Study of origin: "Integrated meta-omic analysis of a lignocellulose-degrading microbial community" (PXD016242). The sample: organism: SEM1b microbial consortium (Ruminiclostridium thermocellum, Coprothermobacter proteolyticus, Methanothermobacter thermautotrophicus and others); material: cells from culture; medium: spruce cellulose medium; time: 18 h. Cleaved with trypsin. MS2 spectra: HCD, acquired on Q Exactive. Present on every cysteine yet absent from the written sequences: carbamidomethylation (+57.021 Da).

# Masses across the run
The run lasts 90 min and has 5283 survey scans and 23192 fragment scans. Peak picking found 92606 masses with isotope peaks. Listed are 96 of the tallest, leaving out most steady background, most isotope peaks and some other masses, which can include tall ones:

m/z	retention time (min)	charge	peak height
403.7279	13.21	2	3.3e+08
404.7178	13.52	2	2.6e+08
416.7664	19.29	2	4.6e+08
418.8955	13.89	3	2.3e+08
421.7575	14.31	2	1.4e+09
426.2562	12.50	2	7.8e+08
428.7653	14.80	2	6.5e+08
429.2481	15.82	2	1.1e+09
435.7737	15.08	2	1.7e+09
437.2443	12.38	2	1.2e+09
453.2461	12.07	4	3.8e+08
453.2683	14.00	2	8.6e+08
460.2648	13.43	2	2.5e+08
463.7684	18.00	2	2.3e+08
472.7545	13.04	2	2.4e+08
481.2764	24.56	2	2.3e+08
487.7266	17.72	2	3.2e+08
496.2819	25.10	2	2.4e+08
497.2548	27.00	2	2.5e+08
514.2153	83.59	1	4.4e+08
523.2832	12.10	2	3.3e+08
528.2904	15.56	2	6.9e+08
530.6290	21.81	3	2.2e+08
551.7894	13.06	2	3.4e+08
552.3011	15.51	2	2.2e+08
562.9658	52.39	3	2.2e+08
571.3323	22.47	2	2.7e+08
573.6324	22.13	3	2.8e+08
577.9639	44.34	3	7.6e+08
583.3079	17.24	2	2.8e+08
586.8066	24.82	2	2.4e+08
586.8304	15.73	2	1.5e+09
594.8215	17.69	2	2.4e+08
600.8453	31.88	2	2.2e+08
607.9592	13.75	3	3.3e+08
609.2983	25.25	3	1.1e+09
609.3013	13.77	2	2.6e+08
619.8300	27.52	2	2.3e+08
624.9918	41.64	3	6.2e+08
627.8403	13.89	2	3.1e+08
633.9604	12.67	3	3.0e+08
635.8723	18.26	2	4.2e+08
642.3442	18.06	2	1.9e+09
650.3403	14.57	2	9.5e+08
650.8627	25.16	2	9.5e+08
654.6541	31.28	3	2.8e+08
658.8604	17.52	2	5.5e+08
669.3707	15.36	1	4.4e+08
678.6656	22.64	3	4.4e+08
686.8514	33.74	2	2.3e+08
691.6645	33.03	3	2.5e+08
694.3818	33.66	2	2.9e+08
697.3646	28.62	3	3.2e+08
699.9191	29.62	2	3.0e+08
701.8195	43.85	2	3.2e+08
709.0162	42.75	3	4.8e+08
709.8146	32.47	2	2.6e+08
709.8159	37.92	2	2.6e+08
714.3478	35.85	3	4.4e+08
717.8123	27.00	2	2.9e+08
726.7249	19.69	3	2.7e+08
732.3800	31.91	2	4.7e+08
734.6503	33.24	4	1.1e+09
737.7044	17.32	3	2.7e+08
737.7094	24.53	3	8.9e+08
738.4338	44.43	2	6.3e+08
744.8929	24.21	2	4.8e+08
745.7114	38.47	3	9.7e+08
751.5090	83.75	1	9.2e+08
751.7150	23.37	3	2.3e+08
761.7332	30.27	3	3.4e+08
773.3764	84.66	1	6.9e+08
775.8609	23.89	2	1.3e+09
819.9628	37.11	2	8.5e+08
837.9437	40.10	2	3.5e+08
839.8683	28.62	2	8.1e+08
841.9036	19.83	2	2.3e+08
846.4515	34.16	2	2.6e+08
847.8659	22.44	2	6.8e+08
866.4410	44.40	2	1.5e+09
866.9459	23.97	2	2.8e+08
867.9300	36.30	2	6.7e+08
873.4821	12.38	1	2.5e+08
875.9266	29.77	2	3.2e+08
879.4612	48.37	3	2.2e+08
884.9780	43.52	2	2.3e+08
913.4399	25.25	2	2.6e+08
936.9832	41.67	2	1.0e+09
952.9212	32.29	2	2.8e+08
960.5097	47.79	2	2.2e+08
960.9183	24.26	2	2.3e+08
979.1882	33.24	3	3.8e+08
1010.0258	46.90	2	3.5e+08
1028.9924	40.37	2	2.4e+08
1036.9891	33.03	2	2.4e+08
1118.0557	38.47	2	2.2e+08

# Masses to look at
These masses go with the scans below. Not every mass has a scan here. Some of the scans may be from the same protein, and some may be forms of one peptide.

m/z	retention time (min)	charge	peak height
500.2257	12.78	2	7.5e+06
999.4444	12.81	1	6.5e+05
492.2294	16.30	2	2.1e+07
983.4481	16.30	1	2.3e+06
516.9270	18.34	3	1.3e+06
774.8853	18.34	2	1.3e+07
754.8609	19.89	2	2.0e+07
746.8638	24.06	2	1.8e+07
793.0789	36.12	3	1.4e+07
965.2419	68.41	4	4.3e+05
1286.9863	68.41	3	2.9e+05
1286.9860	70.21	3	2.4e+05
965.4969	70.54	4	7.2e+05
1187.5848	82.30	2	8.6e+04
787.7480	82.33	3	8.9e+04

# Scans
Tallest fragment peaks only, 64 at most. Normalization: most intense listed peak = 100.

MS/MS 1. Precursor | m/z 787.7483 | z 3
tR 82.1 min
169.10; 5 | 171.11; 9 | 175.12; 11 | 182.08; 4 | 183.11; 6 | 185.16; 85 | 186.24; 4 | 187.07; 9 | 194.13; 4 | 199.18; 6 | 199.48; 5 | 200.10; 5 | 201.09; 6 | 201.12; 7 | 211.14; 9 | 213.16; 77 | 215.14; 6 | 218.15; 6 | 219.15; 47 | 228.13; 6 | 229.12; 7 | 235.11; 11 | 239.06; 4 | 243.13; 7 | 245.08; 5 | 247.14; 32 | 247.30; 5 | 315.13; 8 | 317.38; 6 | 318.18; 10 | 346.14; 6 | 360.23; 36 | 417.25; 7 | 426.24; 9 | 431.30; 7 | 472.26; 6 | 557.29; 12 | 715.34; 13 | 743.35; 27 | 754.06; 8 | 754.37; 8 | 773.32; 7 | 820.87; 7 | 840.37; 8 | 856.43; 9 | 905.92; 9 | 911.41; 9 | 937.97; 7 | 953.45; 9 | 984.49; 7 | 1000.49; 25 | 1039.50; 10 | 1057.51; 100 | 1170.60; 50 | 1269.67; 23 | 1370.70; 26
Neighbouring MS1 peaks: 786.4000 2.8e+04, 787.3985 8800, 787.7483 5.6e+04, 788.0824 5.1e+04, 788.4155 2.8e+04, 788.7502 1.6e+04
Potential peptides: {"LVFVAAQDFTVIGGSLGEMHAAK": "confident, 99%"}
Source protein: Carboxyl transferase (Cthe_0699, A3DDA5, Acetivibrio thermocellus)
Peak labels:
1057.51 → y(11)
185.16 → a(2)
213.16 → b(2)
1170.60 → y(12)
219.15 → int VF-CO
360.23 → b(3)
247.14 → int VF
743.35 → y(7)
1370.70 → y(14)
1000.49 → y(10)
1269.67 → y(13)
557.29 → y(5)
1039.50 → y(11)-H2O
318.18 → int FVA
426.24 → y(4)
171.11 → int VA
187.07 → int GE
856.43 → y(8)
315.13 → int AQD
417.25 → int VFVA
201.12 → y(2)-NH3
228.13 → int IGG
218.15 → y(2)
200.10 → int AQ

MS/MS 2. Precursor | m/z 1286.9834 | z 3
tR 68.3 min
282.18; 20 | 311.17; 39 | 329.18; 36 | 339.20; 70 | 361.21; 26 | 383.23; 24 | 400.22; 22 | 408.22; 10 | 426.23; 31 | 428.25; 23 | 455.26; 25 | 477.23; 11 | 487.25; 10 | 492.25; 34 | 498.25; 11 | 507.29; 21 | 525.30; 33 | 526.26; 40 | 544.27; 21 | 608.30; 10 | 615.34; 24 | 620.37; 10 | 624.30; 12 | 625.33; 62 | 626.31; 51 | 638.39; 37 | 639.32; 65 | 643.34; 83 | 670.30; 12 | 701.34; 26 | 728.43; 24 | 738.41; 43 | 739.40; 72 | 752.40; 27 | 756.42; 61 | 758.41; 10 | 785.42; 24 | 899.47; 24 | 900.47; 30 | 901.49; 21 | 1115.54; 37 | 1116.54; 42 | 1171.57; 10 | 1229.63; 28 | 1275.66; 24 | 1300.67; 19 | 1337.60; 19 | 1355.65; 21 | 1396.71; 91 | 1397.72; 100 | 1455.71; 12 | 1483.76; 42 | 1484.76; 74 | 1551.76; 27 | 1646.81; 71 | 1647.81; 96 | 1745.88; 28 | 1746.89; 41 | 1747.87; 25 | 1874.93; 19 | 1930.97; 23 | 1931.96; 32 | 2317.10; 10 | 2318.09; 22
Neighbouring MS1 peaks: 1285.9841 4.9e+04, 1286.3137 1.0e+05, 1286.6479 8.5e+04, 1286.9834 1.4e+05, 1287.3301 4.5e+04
Potential peptides: {"NTLASGVIPQISVIM[+15.9949]GPCAGGAVYSPAITDFIFMVDK via the M+3 peak": "likely, 75%", "NTLASGVIPQ[+0.9840]ISVIM[+15.9949]GPCAGGAVYSPAITDFIFMVDK via the M+2 peak": "unlikely, 10%"}
The extra dalton could be deamidation or an isotope peak.
Source protein: Carboxyl transferase (Cthe_0699, A3DDA5, Acetivibrio thermocellus)
Peak labels for the leading candidate:
1397.72 → y(12) iso1
1647.81 → y(14) iso1
1396.71 → y(12)
643.34 → b(7)
1484.76 → y(13) iso1
739.40 → b(8)-NH3
1646.81 → y(14)
339.20 → int IPQ
639.32 → y(5)
625.33 → b(7)-H2O
756.42 → b(8)
626.31 → b(7)-NH3
738.41 → b(8)-H2O
1116.54 → y(9) iso1
1483.76 → y(13)
1746.89 → y(15) iso1
526.26 → b(6)-H2O
311.17 → b(3)-H2O
638.39 → int PQISVI
1115.54 → y(9)
329.18 → b(3)
492.25 → y(4)
525.30 → int PQISV
1931.96 → y(18) iso1
426.23 → int PQIS
900.47 → y(7) iso1
1745.88 → y(15)
752.40 → y(6)
361.21 → y(3)
383.23 → int PAIT
615.34 → a(7)
728.43 → a(8)
899.47 → y(7)
1930.97 → y(18)
428.25 → int QISV
400.22 → b(4)
544.27 → b(6)
282.18 → int PAI
498.25 → int PAITD
477.23 → int ITDF
487.25 → b(5)
408.22 → int FIF

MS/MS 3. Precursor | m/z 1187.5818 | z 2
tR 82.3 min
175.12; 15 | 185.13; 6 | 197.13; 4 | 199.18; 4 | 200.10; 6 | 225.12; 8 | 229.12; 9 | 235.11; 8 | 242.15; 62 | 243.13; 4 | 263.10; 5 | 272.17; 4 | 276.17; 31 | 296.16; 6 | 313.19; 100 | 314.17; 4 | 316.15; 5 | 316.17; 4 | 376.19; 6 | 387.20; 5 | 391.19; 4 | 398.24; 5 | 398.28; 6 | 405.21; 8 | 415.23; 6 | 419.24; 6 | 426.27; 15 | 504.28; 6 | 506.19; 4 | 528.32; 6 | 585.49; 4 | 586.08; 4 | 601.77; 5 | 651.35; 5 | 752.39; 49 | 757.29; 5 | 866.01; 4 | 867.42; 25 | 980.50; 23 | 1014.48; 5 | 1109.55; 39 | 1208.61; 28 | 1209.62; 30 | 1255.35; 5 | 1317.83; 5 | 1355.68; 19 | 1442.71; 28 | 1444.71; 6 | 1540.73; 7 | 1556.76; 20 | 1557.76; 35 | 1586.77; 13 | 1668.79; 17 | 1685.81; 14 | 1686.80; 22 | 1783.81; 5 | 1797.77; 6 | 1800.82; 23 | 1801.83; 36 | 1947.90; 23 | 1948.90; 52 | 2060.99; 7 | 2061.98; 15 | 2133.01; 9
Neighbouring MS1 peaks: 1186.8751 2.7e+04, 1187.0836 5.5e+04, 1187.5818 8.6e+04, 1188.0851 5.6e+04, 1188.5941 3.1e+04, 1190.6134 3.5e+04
Potential peptides: {"IQALFDENSFVEIDTFVETR via the M+1 peak": "likely, 75%", "IQALFDEN[+0.9840]SFVEIDTFVETR": "unlikely, 10%"}
The extra dalton could be deamidation or an isotope peak.
Source protein: Carboxyl transferase (Cthe_0699, A3DDA5, Acetivibrio thermocellus)
Peak labels for the leading candidate:
313.19 → b(3)
242.15 → b(2)
1948.90 → y(16) iso1
752.39 → y(6)
1109.55 → y(9)
1801.83 → y(15) iso1
1557.76 → y(13) iso1
276.17 → y(2)
1209.62 → y(10) iso1
1208.61 → y(10)
1442.71 → y(12)
867.42 → y(7)
1947.90 → y(16)
980.50 → y(8)
1800.82 → y(15)
1686.80 → y(14) iso1
1556.76 → y(13)
1355.68 → y(11)
175.12 → y(1)
426.27 → b(4)
2061.98 → y(17) iso1
1685.81 → y(14)
229.12 → int VE
235.11 → int SF
225.12 → b(2)-NH3
405.21 → y(3)
2060.99 → y(17)
376.19 → int LFD
504.28 → y(4)
185.13 → int AL
296.16 → b(3)-NH3
200.10 → int QA
398.28 → a(4)
651.35 → y(5)
1783.81 → y(15)-NH3
387.20 → y(3)-H2O
263.10 → int FD
506.19 → int FDEN
243.13 → int EI

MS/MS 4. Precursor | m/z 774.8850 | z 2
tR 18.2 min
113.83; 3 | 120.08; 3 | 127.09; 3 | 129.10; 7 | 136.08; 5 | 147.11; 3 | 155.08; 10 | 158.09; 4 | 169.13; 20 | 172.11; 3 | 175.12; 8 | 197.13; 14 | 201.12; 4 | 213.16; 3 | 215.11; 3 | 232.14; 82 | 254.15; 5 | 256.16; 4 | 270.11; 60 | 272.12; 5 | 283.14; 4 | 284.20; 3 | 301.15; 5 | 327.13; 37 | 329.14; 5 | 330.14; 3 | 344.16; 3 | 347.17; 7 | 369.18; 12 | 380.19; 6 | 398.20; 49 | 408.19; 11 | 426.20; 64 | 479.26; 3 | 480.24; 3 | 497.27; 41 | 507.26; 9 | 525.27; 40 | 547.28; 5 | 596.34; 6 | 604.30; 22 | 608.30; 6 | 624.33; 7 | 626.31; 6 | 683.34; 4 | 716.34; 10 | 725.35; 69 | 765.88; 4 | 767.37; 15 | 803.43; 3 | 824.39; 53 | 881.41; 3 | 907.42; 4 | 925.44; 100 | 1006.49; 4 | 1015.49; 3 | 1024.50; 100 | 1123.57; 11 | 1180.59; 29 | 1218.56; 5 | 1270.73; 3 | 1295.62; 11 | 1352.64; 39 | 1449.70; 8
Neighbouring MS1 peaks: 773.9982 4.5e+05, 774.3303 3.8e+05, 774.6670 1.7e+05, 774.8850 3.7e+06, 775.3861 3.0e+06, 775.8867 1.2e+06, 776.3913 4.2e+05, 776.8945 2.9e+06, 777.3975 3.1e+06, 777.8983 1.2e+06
Potential peptides: {"VPGDGVVTGYGSIDGR": "confident, 99%"}
Source protein: Carboxyl transferase (Cthe_0699, A3DDA5, Acetivibrio thermocellus)
Peak labels:
925.44 → y(9)
1024.50 → y(10)
232.14 → y(2)
725.35 → y(15)^2
426.20 → b(5)
270.11 → int PGD
824.39 → y(8)
398.20 → a(5)
497.27 → a(6)
525.27 → b(6)
1352.64 → y(14)
327.13 → int PGDG
1180.59 → y(12)
604.30 → y(6)
169.13 → a(2)
767.37 → y(7)
197.13 → b(2)
369.18 → b(4)
1295.62 → y(13)
408.19 → b(5)-H2O
1123.57 → y(11)
716.34 → y(15)-H2O^2
155.08 → int PG
507.26 → b(6)-H2O
1449.70 → y(15)
175.12 → y(1)
624.33 → b(7)
347.17 → y(3)
596.34 → a(7)
547.28 → y(5)
329.14 → int GDGV
272.12 → int DGV
254.15 → b(3)
136.08 → imm Y
907.42 → y(9)-H2O
158.09 → y(1)-NH3
201.12 → int VT
1006.49 → y(10)-H2O
765.88 → precursor-H2O^2
256.16 → int GVV
127.09 → int PG-CO
215.11 → y(2)-NH3
330.14 → y(3)-NH3

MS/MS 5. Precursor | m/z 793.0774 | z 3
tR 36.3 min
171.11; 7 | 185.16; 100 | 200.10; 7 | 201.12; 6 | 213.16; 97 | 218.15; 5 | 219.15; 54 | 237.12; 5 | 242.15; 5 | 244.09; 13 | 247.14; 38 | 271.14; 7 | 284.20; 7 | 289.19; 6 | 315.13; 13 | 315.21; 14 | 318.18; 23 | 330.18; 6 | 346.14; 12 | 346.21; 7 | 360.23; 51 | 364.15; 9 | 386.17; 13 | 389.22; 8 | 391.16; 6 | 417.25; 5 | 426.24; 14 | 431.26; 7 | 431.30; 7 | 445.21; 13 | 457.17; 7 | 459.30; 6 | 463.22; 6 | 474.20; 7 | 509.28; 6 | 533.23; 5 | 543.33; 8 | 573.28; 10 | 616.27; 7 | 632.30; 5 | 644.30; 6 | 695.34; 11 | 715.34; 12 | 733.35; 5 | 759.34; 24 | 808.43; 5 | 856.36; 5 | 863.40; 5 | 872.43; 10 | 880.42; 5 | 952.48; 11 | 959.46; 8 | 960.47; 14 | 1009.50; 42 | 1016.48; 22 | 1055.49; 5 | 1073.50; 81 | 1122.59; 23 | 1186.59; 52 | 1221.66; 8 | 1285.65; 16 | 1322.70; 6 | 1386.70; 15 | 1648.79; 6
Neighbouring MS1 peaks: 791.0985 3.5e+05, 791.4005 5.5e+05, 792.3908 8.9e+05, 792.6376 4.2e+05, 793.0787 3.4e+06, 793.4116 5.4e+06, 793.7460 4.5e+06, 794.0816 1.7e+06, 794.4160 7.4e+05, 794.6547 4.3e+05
Against scan 1, the neutral mass is about 15.99 Da heavier. Shared peaks include that scan's b(2), b(3), y(2) and y(4). Shifted by that mass: that scan's y(5) to 573.28, y(7) to 759.34, y(8) to 872.43, y(10) to 1016.48, y(11) to 1073.50.
Potential peptides: {"LVFVAAQDFTVIGGSLGEM[+15.9949]HAAK": "confident, 99%"}
Source protein: Carboxyl transferase (Cthe_0699, A3DDA5, Acetivibrio thermocellus)
Peak labels:
185.16 → a(2)
213.16 → b(2)
1073.50 → y(11)
219.15 → int VF-CO
1186.59 → y(12)
360.23 → b(3)
1009.50 → y(20)^2
247.14 → int VF
759.34 → y(7)
1122.59 → y(12)-CH4SO
318.18 → int FVA
1016.48 → y(10)
1285.65 → y(13)
1386.70 → y(14)
426.24 → y(4)
315.13 → int AQD
244.09 → int QD
386.17 → int AAQD
346.14 → int DFT-H2O
695.34 → y(7)-CH4SO
952.48 → y(10)-CH4SO
872.43 → y(8)
573.28 → y(5)
364.15 → int DFT
1221.66 → y(13)-CH4SO
959.46 → y(9)
389.22 → int FVAA
200.10 → int AQ
271.14 → int AAQ
431.30 → a(4)
171.11 → int VA
346.21 → int VFV
289.19 → y(3)
509.28 → y(5)-CH4SO
1322.70 → y(14)-CH4SO
459.30 → b(4)
391.16 → int QDF
463.22 → int DFTV
1648.79 → y(16)
201.12 → y(2)-NH3
218.15 → y(2)
1055.49 → y(11)-H2O
808.43 → y(8)-CH4SO
417.25 → int VFVA
242.15 → int VAA
880.42 → y(17)-NH3^2

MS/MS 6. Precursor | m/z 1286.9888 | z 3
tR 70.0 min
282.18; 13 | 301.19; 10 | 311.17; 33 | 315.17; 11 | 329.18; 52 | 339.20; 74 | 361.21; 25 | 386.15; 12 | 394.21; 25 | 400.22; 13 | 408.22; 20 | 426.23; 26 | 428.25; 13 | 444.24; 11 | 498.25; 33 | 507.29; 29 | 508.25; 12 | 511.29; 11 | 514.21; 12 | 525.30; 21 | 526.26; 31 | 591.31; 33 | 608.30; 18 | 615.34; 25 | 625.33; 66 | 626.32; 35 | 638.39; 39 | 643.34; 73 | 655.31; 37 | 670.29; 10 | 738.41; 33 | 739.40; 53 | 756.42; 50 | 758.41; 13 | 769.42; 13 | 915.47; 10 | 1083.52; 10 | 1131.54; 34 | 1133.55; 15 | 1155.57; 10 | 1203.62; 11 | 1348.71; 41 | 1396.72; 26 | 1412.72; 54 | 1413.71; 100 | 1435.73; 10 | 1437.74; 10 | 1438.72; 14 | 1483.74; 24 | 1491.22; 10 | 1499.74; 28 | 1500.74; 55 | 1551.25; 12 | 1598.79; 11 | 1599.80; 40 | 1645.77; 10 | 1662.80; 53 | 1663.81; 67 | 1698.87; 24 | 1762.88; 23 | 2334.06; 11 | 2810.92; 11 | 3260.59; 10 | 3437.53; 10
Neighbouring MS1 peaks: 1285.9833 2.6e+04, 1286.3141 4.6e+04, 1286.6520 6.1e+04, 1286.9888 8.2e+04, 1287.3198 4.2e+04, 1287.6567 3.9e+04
Potential peptides: {"NTLASGVIPQISVIMGPCAGGAVYSPAITDFIFM[+15.9949]VDK via the M+3 peak": "likely, 80%", "NTLASGVIPQ[+0.9840]ISVIMGPCAGGAVYSPAITDFIFM[+15.9949]VDK via the M+2 peak": "unlikely, 5%"}
The extra dalton could be deamidation or an isotope peak.
Source protein: Carboxyl transferase (Cthe_0699, A3DDA5, Acetivibrio thermocellus)
Peak labels for the leading candidate:
1413.71 → y(12) iso1
339.20 → int IPQ
643.34 → b(7)
1663.81 → y(14) iso1
625.33 → b(7)-H2O
1500.74 → y(13) iso1
1412.72 → y(12)
739.40 → b(8)-NH3
1662.80 → y(14)
329.18 → b(3)
756.42 → b(8)
1348.71 → y(12)-CH4SO
638.39 → int PQISVI
655.31 → y(5)
626.32 → b(7)-NH3
1131.54 → y(9)
498.25 → int PAITD
738.41 → b(8)-H2O
311.17 → b(3)-H2O
591.31 → y(5)-CH4SO
526.26 → b(6)-H2O
1499.74 → y(13)
426.23 → int PQIS
615.34 → a(7)
361.21 → y(3)
525.30 → int PQISV
428.25 → int QISV
400.22 → b(4)
282.18 → int PAI
514.21 → int PCAGGA
386.15 → int GPCA
508.25 → y(4)
315.17 → int ASGV
1598.79 → y(30)-NH3^2
444.24 → y(4)-CH4SO
301.19 → a(3)
1645.77 → y(14)-NH3
1435.73 → y(13)-CH4SO
915.47 → y(7)

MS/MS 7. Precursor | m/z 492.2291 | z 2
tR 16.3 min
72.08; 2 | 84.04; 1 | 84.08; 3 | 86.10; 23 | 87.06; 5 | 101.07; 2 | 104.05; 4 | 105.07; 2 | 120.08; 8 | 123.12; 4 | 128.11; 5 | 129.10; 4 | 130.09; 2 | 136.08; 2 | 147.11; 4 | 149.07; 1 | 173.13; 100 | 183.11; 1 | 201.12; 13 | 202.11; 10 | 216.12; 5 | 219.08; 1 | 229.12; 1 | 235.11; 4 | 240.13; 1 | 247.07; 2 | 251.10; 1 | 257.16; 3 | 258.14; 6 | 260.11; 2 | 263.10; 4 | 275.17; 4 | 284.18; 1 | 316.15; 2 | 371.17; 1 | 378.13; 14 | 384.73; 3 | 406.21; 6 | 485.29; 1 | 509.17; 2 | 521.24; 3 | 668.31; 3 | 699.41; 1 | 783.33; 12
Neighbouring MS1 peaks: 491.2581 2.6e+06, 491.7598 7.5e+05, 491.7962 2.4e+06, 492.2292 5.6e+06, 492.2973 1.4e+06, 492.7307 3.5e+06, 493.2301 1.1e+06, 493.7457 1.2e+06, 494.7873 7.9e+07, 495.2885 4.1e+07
Potential peptides: {"SIDFDMQK": "confident, 99%"}
Source protein: Carboxyl transferase (Cthe_0699, A3DDA5, Acetivibrio thermocellus)
Peak labels:
173.13 → a(2)
86.10 → imm L/I
378.13 → int DFD
201.12 → b(2)
783.33 → y(6)
120.08 → imm F
258.14 → y(2)-NH3
406.21 → y(3)
275.17 → y(2)
235.11 → int DF-CO
129.10 → y(1)-H2O
263.10 → int DF
104.05 → imm M
147.11 → y(1)
668.31 → y(5)
521.24 → y(4)
257.16 → y(2)-H2O
84.08 → imm K-NH3
260.11 → int MQ
316.15 → b(3)
130.09 → y(1)-NH3
101.07 → imm Q
509.17 → int DFDM
247.07 → int DM
84.04 → imm Q-NH3
219.08 → int DM-CO
183.11 → b(2)-H2O
229.12 → int ID

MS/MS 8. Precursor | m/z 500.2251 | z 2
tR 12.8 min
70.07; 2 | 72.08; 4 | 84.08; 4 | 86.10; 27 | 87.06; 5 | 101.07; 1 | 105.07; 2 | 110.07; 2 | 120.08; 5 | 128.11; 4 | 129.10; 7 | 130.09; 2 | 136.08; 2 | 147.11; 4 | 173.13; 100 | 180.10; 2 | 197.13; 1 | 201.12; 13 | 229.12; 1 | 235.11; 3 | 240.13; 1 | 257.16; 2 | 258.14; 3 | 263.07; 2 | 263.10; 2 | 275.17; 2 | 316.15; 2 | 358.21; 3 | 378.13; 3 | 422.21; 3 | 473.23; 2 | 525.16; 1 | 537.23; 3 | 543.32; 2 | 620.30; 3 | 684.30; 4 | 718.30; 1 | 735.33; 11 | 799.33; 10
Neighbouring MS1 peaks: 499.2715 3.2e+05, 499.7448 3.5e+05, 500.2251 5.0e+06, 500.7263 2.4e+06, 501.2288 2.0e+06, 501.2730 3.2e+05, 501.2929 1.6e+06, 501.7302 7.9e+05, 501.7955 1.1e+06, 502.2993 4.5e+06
Against scan 7, this peptide measures about 15.99 Da heavier. The peaks in common include that scan's b(2), b(3), y(1) and y(2). Shifted by that mass: that scan's y(3) to 422.21, y(4) to 537.23, y(5) to 684.30, y(6) to 799.33.
Potential peptides: {"SIDFDM[+15.9949]QK": "confident, 99%"}
Source protein: Carboxyl transferase (Cthe_0699, A3DDA5, Acetivibrio thermocellus)
Peak labels:
173.13 → a(2)
86.10 → imm L/I
201.12 → b(2)
735.33 → y(6)-CH4SO
799.33 → y(6)
129.10 → y(1)-H2O
120.08 → imm F
147.11 → y(1)
84.08 → imm K-NH3
684.30 → y(5)
422.21 → y(3)
378.13 → int DFD
258.14 → y(2)-NH3
537.23 → y(4)
235.11 → int DF-CO
358.21 → y(3)-CH4SO
620.30 → y(5)-CH4SO
275.17 → y(2)
473.23 → y(4)-CH4SO
316.15 → b(3)
263.10 → int DF
257.16 → y(2)-H2O
130.09 → y(1)-NH3
263.07 → int DM[+15.9949]
229.12 → int ID
101.07 → imm Q
525.16 → int DFDM[+15.9949]

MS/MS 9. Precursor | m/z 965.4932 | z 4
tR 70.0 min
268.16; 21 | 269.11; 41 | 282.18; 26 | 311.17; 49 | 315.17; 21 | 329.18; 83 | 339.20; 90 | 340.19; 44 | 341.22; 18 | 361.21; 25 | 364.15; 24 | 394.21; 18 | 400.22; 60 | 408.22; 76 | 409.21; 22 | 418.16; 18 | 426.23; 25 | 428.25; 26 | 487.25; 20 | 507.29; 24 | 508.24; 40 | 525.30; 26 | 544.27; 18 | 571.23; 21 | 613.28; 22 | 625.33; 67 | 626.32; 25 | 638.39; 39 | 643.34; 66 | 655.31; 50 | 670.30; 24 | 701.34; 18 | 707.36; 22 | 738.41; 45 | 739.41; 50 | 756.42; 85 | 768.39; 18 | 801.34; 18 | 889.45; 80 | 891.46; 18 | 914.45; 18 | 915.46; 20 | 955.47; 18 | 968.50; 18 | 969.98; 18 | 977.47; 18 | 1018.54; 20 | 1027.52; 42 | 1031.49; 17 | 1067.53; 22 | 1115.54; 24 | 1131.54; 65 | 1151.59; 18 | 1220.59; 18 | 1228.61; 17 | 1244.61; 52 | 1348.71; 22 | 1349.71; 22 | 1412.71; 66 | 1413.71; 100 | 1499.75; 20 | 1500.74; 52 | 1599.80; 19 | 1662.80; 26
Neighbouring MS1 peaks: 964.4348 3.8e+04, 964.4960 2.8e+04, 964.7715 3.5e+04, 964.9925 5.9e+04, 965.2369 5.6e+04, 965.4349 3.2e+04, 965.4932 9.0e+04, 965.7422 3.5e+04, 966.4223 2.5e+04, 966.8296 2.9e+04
Potential peptides: {"NTLASGVIPQISVIMGPCAGGAVYSPAITDFIFM[+15.9949]VDK via the M+3 peak": "probable, 90%"}
Source protein: Carboxyl transferase (Cthe_0699, A3DDA5, Acetivibrio thermocellus)
Peak labels:
1413.71 → y(12) iso1
339.20 → int IPQ
756.42 → b(8)
329.18 → b(3)
625.33 → b(7)-H2O
1412.71 → y(12)
643.34 → b(7)
1131.54 → y(9)
400.22 → b(4)
1244.61 → y(10)
739.41 → b(8)-NH3
655.31 → y(5)
311.17 → b(3)-H2O
738.41 → b(8)-H2O
508.24 → y(4)
638.39 → int PQISVI
428.25 → int QISV
525.30 → int PQISV
1662.80 → y(14)
282.18 → int PAI
426.23 → int PQIS
361.21 → y(3)
626.32 → b(7)-NH3
364.15 → int TDF
1349.71 → y(12)-CH4SO iso1
1348.71 → y(12)-CH4SO
315.17 → int ASGV
915.46 → y(7)
1499.75 → y(13)
487.25 → b(5)
544.27 → b(6)
768.39 → y(6)

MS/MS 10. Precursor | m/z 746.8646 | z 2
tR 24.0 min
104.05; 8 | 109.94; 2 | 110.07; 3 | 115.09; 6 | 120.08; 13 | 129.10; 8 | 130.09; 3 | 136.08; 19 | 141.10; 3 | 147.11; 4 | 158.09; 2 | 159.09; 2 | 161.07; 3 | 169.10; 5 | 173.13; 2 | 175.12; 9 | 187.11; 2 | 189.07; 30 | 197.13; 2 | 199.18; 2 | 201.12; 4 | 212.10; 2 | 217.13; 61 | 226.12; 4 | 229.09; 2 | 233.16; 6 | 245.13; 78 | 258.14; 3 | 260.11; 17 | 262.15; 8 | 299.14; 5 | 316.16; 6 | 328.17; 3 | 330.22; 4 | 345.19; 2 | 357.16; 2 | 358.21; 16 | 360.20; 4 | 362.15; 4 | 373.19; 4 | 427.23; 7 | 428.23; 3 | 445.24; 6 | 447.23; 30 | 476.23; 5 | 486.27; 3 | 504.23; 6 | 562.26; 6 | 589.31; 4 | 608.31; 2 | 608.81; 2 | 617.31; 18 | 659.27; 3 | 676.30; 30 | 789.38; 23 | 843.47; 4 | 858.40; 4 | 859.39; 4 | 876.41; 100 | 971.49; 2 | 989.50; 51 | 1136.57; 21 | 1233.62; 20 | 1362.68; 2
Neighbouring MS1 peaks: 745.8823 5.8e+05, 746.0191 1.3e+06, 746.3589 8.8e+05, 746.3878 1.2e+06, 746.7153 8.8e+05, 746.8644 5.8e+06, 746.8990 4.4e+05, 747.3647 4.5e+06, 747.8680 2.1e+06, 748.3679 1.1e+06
Potential peptides: {"MGAPFISINDSGGAR": "confident, 99%"}
Source protein: Carboxyl transferase (Cthe_0699, A3DDA5, Acetivibrio thermocellus)
Peak labels:
876.41 → y(9)
245.13 → int PF
217.13 → int PF-CO
989.50 → y(10)
189.07 → b(2)
676.30 → y(7)
447.23 → y(5)
789.38 → y(8)
1136.57 → y(11)
1233.62 → y(12)
617.31 → b(6)
260.11 → b(3)
358.21 → int PFI
120.08 → imm F
175.12 → y(1)
104.05 → imm M
562.26 → y(6)
316.16 → int APF
445.24 → int PFIS
504.23 → b(5)
169.10 → int AP
476.23 → a(5)
373.19 → int GAPF
589.31 → a(6)
226.12 → int GAP
201.12 → int IS
859.39 → y(9)-NH3
858.40 → y(9)-H2O
360.20 → y(4)
161.07 → a(2)
141.10 → int AP-CO
659.27 → y(7)-NH3
357.16 → b(4)
158.09 → y(1)-NH3
608.81 → y(12)-H2O^2 iso1
608.31 → y(12)-H2O^2
173.13 → int IS-CO
971.49 → y(10)-H2O

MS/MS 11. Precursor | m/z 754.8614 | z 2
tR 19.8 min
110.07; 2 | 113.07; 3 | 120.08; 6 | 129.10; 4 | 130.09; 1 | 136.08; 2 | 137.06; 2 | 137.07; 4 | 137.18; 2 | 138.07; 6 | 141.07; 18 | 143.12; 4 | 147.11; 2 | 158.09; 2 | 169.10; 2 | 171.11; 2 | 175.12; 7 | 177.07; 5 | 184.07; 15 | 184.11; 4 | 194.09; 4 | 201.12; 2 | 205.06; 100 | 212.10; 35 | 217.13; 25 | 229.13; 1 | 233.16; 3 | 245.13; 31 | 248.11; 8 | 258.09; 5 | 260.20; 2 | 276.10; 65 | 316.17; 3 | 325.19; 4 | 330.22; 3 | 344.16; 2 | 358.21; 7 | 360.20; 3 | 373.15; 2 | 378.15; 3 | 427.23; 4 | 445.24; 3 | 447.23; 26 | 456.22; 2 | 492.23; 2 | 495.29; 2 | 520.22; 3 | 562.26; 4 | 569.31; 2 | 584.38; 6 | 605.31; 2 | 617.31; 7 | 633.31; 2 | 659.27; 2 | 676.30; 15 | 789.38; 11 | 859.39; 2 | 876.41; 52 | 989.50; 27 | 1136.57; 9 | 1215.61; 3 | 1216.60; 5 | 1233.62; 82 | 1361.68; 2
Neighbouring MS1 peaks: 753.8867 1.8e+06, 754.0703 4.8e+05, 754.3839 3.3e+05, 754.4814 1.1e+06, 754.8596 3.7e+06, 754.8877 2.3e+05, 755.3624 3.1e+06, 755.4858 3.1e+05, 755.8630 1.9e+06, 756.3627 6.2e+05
Relative to scan 10, the neutral mass is about 15.99 Da heavier. The peaks in common include scan 10's y(5), y(6), y(7), y(8), y(9), y(10), y(11) and y(12). Shifted by that mass: that scan's b(2) to 205.06, b(3) to 276.10, b(4) to 373.15, b(5) to 520.22, b(6) to 633.31.
Potential peptides: {"M[+15.9949]GAPFISINDSGGAR": "confident, 99%"}
Source protein: Carboxyl transferase (Cthe_0699, A3DDA5, Acetivibrio thermocellus)
Peak labels:
205.06 → b(2)
1233.62 → y(12)
276.10 → b(3)
876.41 → y(9)
212.10 → b(3)-CH4SO
245.13 → int PF
989.50 → y(10)
447.23 → y(5)
217.13 → int PF-CO
141.07 → b(2)-CH4SO
676.30 → y(7)
789.38 → y(8)
1136.57 → y(11)
248.11 → a(3)
175.12 → y(1)
358.21 → int PFI
617.31 → y(12)^2
120.08 → imm F
258.09 → b(3)-H2O
1216.60 → y(12)-NH3
177.07 → a(2)
562.26 → y(6)
520.22 → b(5)
445.24 → int PFIS
360.20 → y(4)
316.17 → int APF
1215.61 → y(12)-H2O
456.22 → b(5)-CH4SO
169.10 → int AP
859.39 → y(9)-NH3
569.31 → b(6)-CH4SO
633.31 → b(6)
492.23 → a(5)
659.27 → y(7)-NH3
158.09 → y(1)-NH3
605.31 → a(6)
1361.68 → y(14)
201.12 → int IS
373.15 → b(4)
229.13 → y(2)-NH3

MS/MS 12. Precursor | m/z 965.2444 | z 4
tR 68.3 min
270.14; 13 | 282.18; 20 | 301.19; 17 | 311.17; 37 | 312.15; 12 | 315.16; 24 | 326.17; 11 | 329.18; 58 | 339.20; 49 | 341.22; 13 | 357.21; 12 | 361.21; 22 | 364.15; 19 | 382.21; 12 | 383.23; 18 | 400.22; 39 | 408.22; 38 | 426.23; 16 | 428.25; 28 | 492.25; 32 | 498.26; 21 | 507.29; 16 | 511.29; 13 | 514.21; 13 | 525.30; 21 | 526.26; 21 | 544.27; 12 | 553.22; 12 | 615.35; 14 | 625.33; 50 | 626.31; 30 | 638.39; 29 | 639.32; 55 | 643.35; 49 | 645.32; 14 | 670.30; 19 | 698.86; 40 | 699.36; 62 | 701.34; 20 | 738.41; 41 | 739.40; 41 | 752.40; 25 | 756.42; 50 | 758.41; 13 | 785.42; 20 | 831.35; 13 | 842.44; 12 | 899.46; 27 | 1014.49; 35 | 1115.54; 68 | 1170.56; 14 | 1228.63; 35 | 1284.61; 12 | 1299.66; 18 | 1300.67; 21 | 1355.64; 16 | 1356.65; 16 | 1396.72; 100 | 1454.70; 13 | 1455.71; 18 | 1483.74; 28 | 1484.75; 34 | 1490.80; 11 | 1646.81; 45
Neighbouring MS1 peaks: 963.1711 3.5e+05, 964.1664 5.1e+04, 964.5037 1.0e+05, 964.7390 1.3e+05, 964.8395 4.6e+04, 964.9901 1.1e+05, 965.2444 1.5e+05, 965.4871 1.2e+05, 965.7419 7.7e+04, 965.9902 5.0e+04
Potential peptides: {"NTLASGVIPQISVIM[+15.9949]GPCAGGAVYSPAITDFIFMVDK via the M+2 peak": "probable, 85%"}
Source protein: Carboxyl transferase (Cthe_0699, A3DDA5, Acetivibrio thermocellus)
Peak labels:
1396.72 → y(12)
1115.54 → y(9)
699.36 → y(12)^2 iso1
329.18 → b(3)
639.32 → y(5)
625.33 → b(7)-H2O
756.42 → b(8)
339.20 → int IPQ
643.35 → b(7)
1646.81 → y(14)
739.40 → b(8)-NH3
738.41 → b(8)-H2O
698.86 → y(12)^2
400.22 → b(4)
408.22 → int FIF
311.17 → b(3)-H2O
1014.49 → y(8)
1228.63 → y(10)
1484.75 → y(13) iso1
492.25 → y(4)
626.31 → b(7)-NH3
638.39 → int PQISVI
1483.74 → y(13)
428.25 → int QISV
899.46 → y(7)
752.40 → y(6)
315.16 → int ASGV
361.21 → y(3)
1300.67 → y(11) iso1
498.26 → int PAITD
525.30 → int PQISV
526.26 → b(6)-H2O
282.18 → int PAI
364.15 → int TDF
1299.66 → y(11)
383.23 → int PAIT
301.19 → a(3)
426.23 → int PQIS
645.32 → int PAITDF
615.35 → a(7)
514.21 → int PCAGGA
544.27 → b(6)
382.21 → b(4)-H2O
357.21 → int SGVI
312.15 → b(3)-NH3

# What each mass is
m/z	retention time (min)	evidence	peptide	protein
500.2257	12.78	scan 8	SIDFDM[+15.9949]QK	Carboxyl transferase (A3DDA5)
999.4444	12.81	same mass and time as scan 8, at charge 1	SIDFDM[+15.9949]QK	Carboxyl transferase (A3DDA5)
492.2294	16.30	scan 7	SIDFDMQK	Carboxyl transferase (A3DDA5)
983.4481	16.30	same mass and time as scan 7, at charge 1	SIDFDMQK	Carboxyl transferase (A3DDA5)
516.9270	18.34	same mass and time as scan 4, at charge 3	VPGDGVVTGYGSIDGR	Carboxyl transferase (A3DDA5)
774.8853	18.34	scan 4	VPGDGVVTGYGSIDGR	Carboxyl transferase (A3DDA5)
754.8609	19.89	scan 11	M[+15.9949]GAPFISINDSGGAR	Carboxyl transferase (A3DDA5)
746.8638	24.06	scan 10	MGAPFISINDSGGAR	Carboxyl transferase (A3DDA5)
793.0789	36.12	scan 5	LVFVAAQDFTVIGGSLGEM[+15.9949]HAAK	Carboxyl transferase (A3DDA5)
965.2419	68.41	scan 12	NTLASGVIPQISVIM[+15.9949]GPCAGGAVYSPAITDFIFMVDK via the M+2 peak	Carboxyl transferase (A3DDA5)
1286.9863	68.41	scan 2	NTLASGVIPQISVIM[+15.9949]GPCAGGAVYSPAITDFIFMVDK via the M+3 peak (uncertain)	Carboxyl transferase (A3DDA5)
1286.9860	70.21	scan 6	NTLASGVIPQISVIMGPCAGGAVYSPAITDFIFM[+15.9949]VDK via the M+3 peak (uncertain)	Carboxyl transferase (A3DDA5)
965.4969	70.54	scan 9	NTLASGVIPQISVIMGPCAGGAVYSPAITDFIFM[+15.9949]VDK via the M+3 peak	Carboxyl transferase (A3DDA5)
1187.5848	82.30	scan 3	IQALFDENSFVEIDTFVETR via the M+1 peak (uncertain)	Carboxyl transferase (A3DDA5)
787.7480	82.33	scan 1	LVFVAAQDFTVIGGSLGEMHAAK	Carboxyl transferase (A3DDA5)

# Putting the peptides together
- Scans 1, 2, 3, 4, 5, 6, 7, 8, 9, 10, 11 and 12: 6 peptides of Carboxyl transferase (Cthe_0699, A3DDA5, Acetivibrio thermocellus). These scans cover residues 41-68, 71-109, 120-134 and 152-188 of its 516 residues.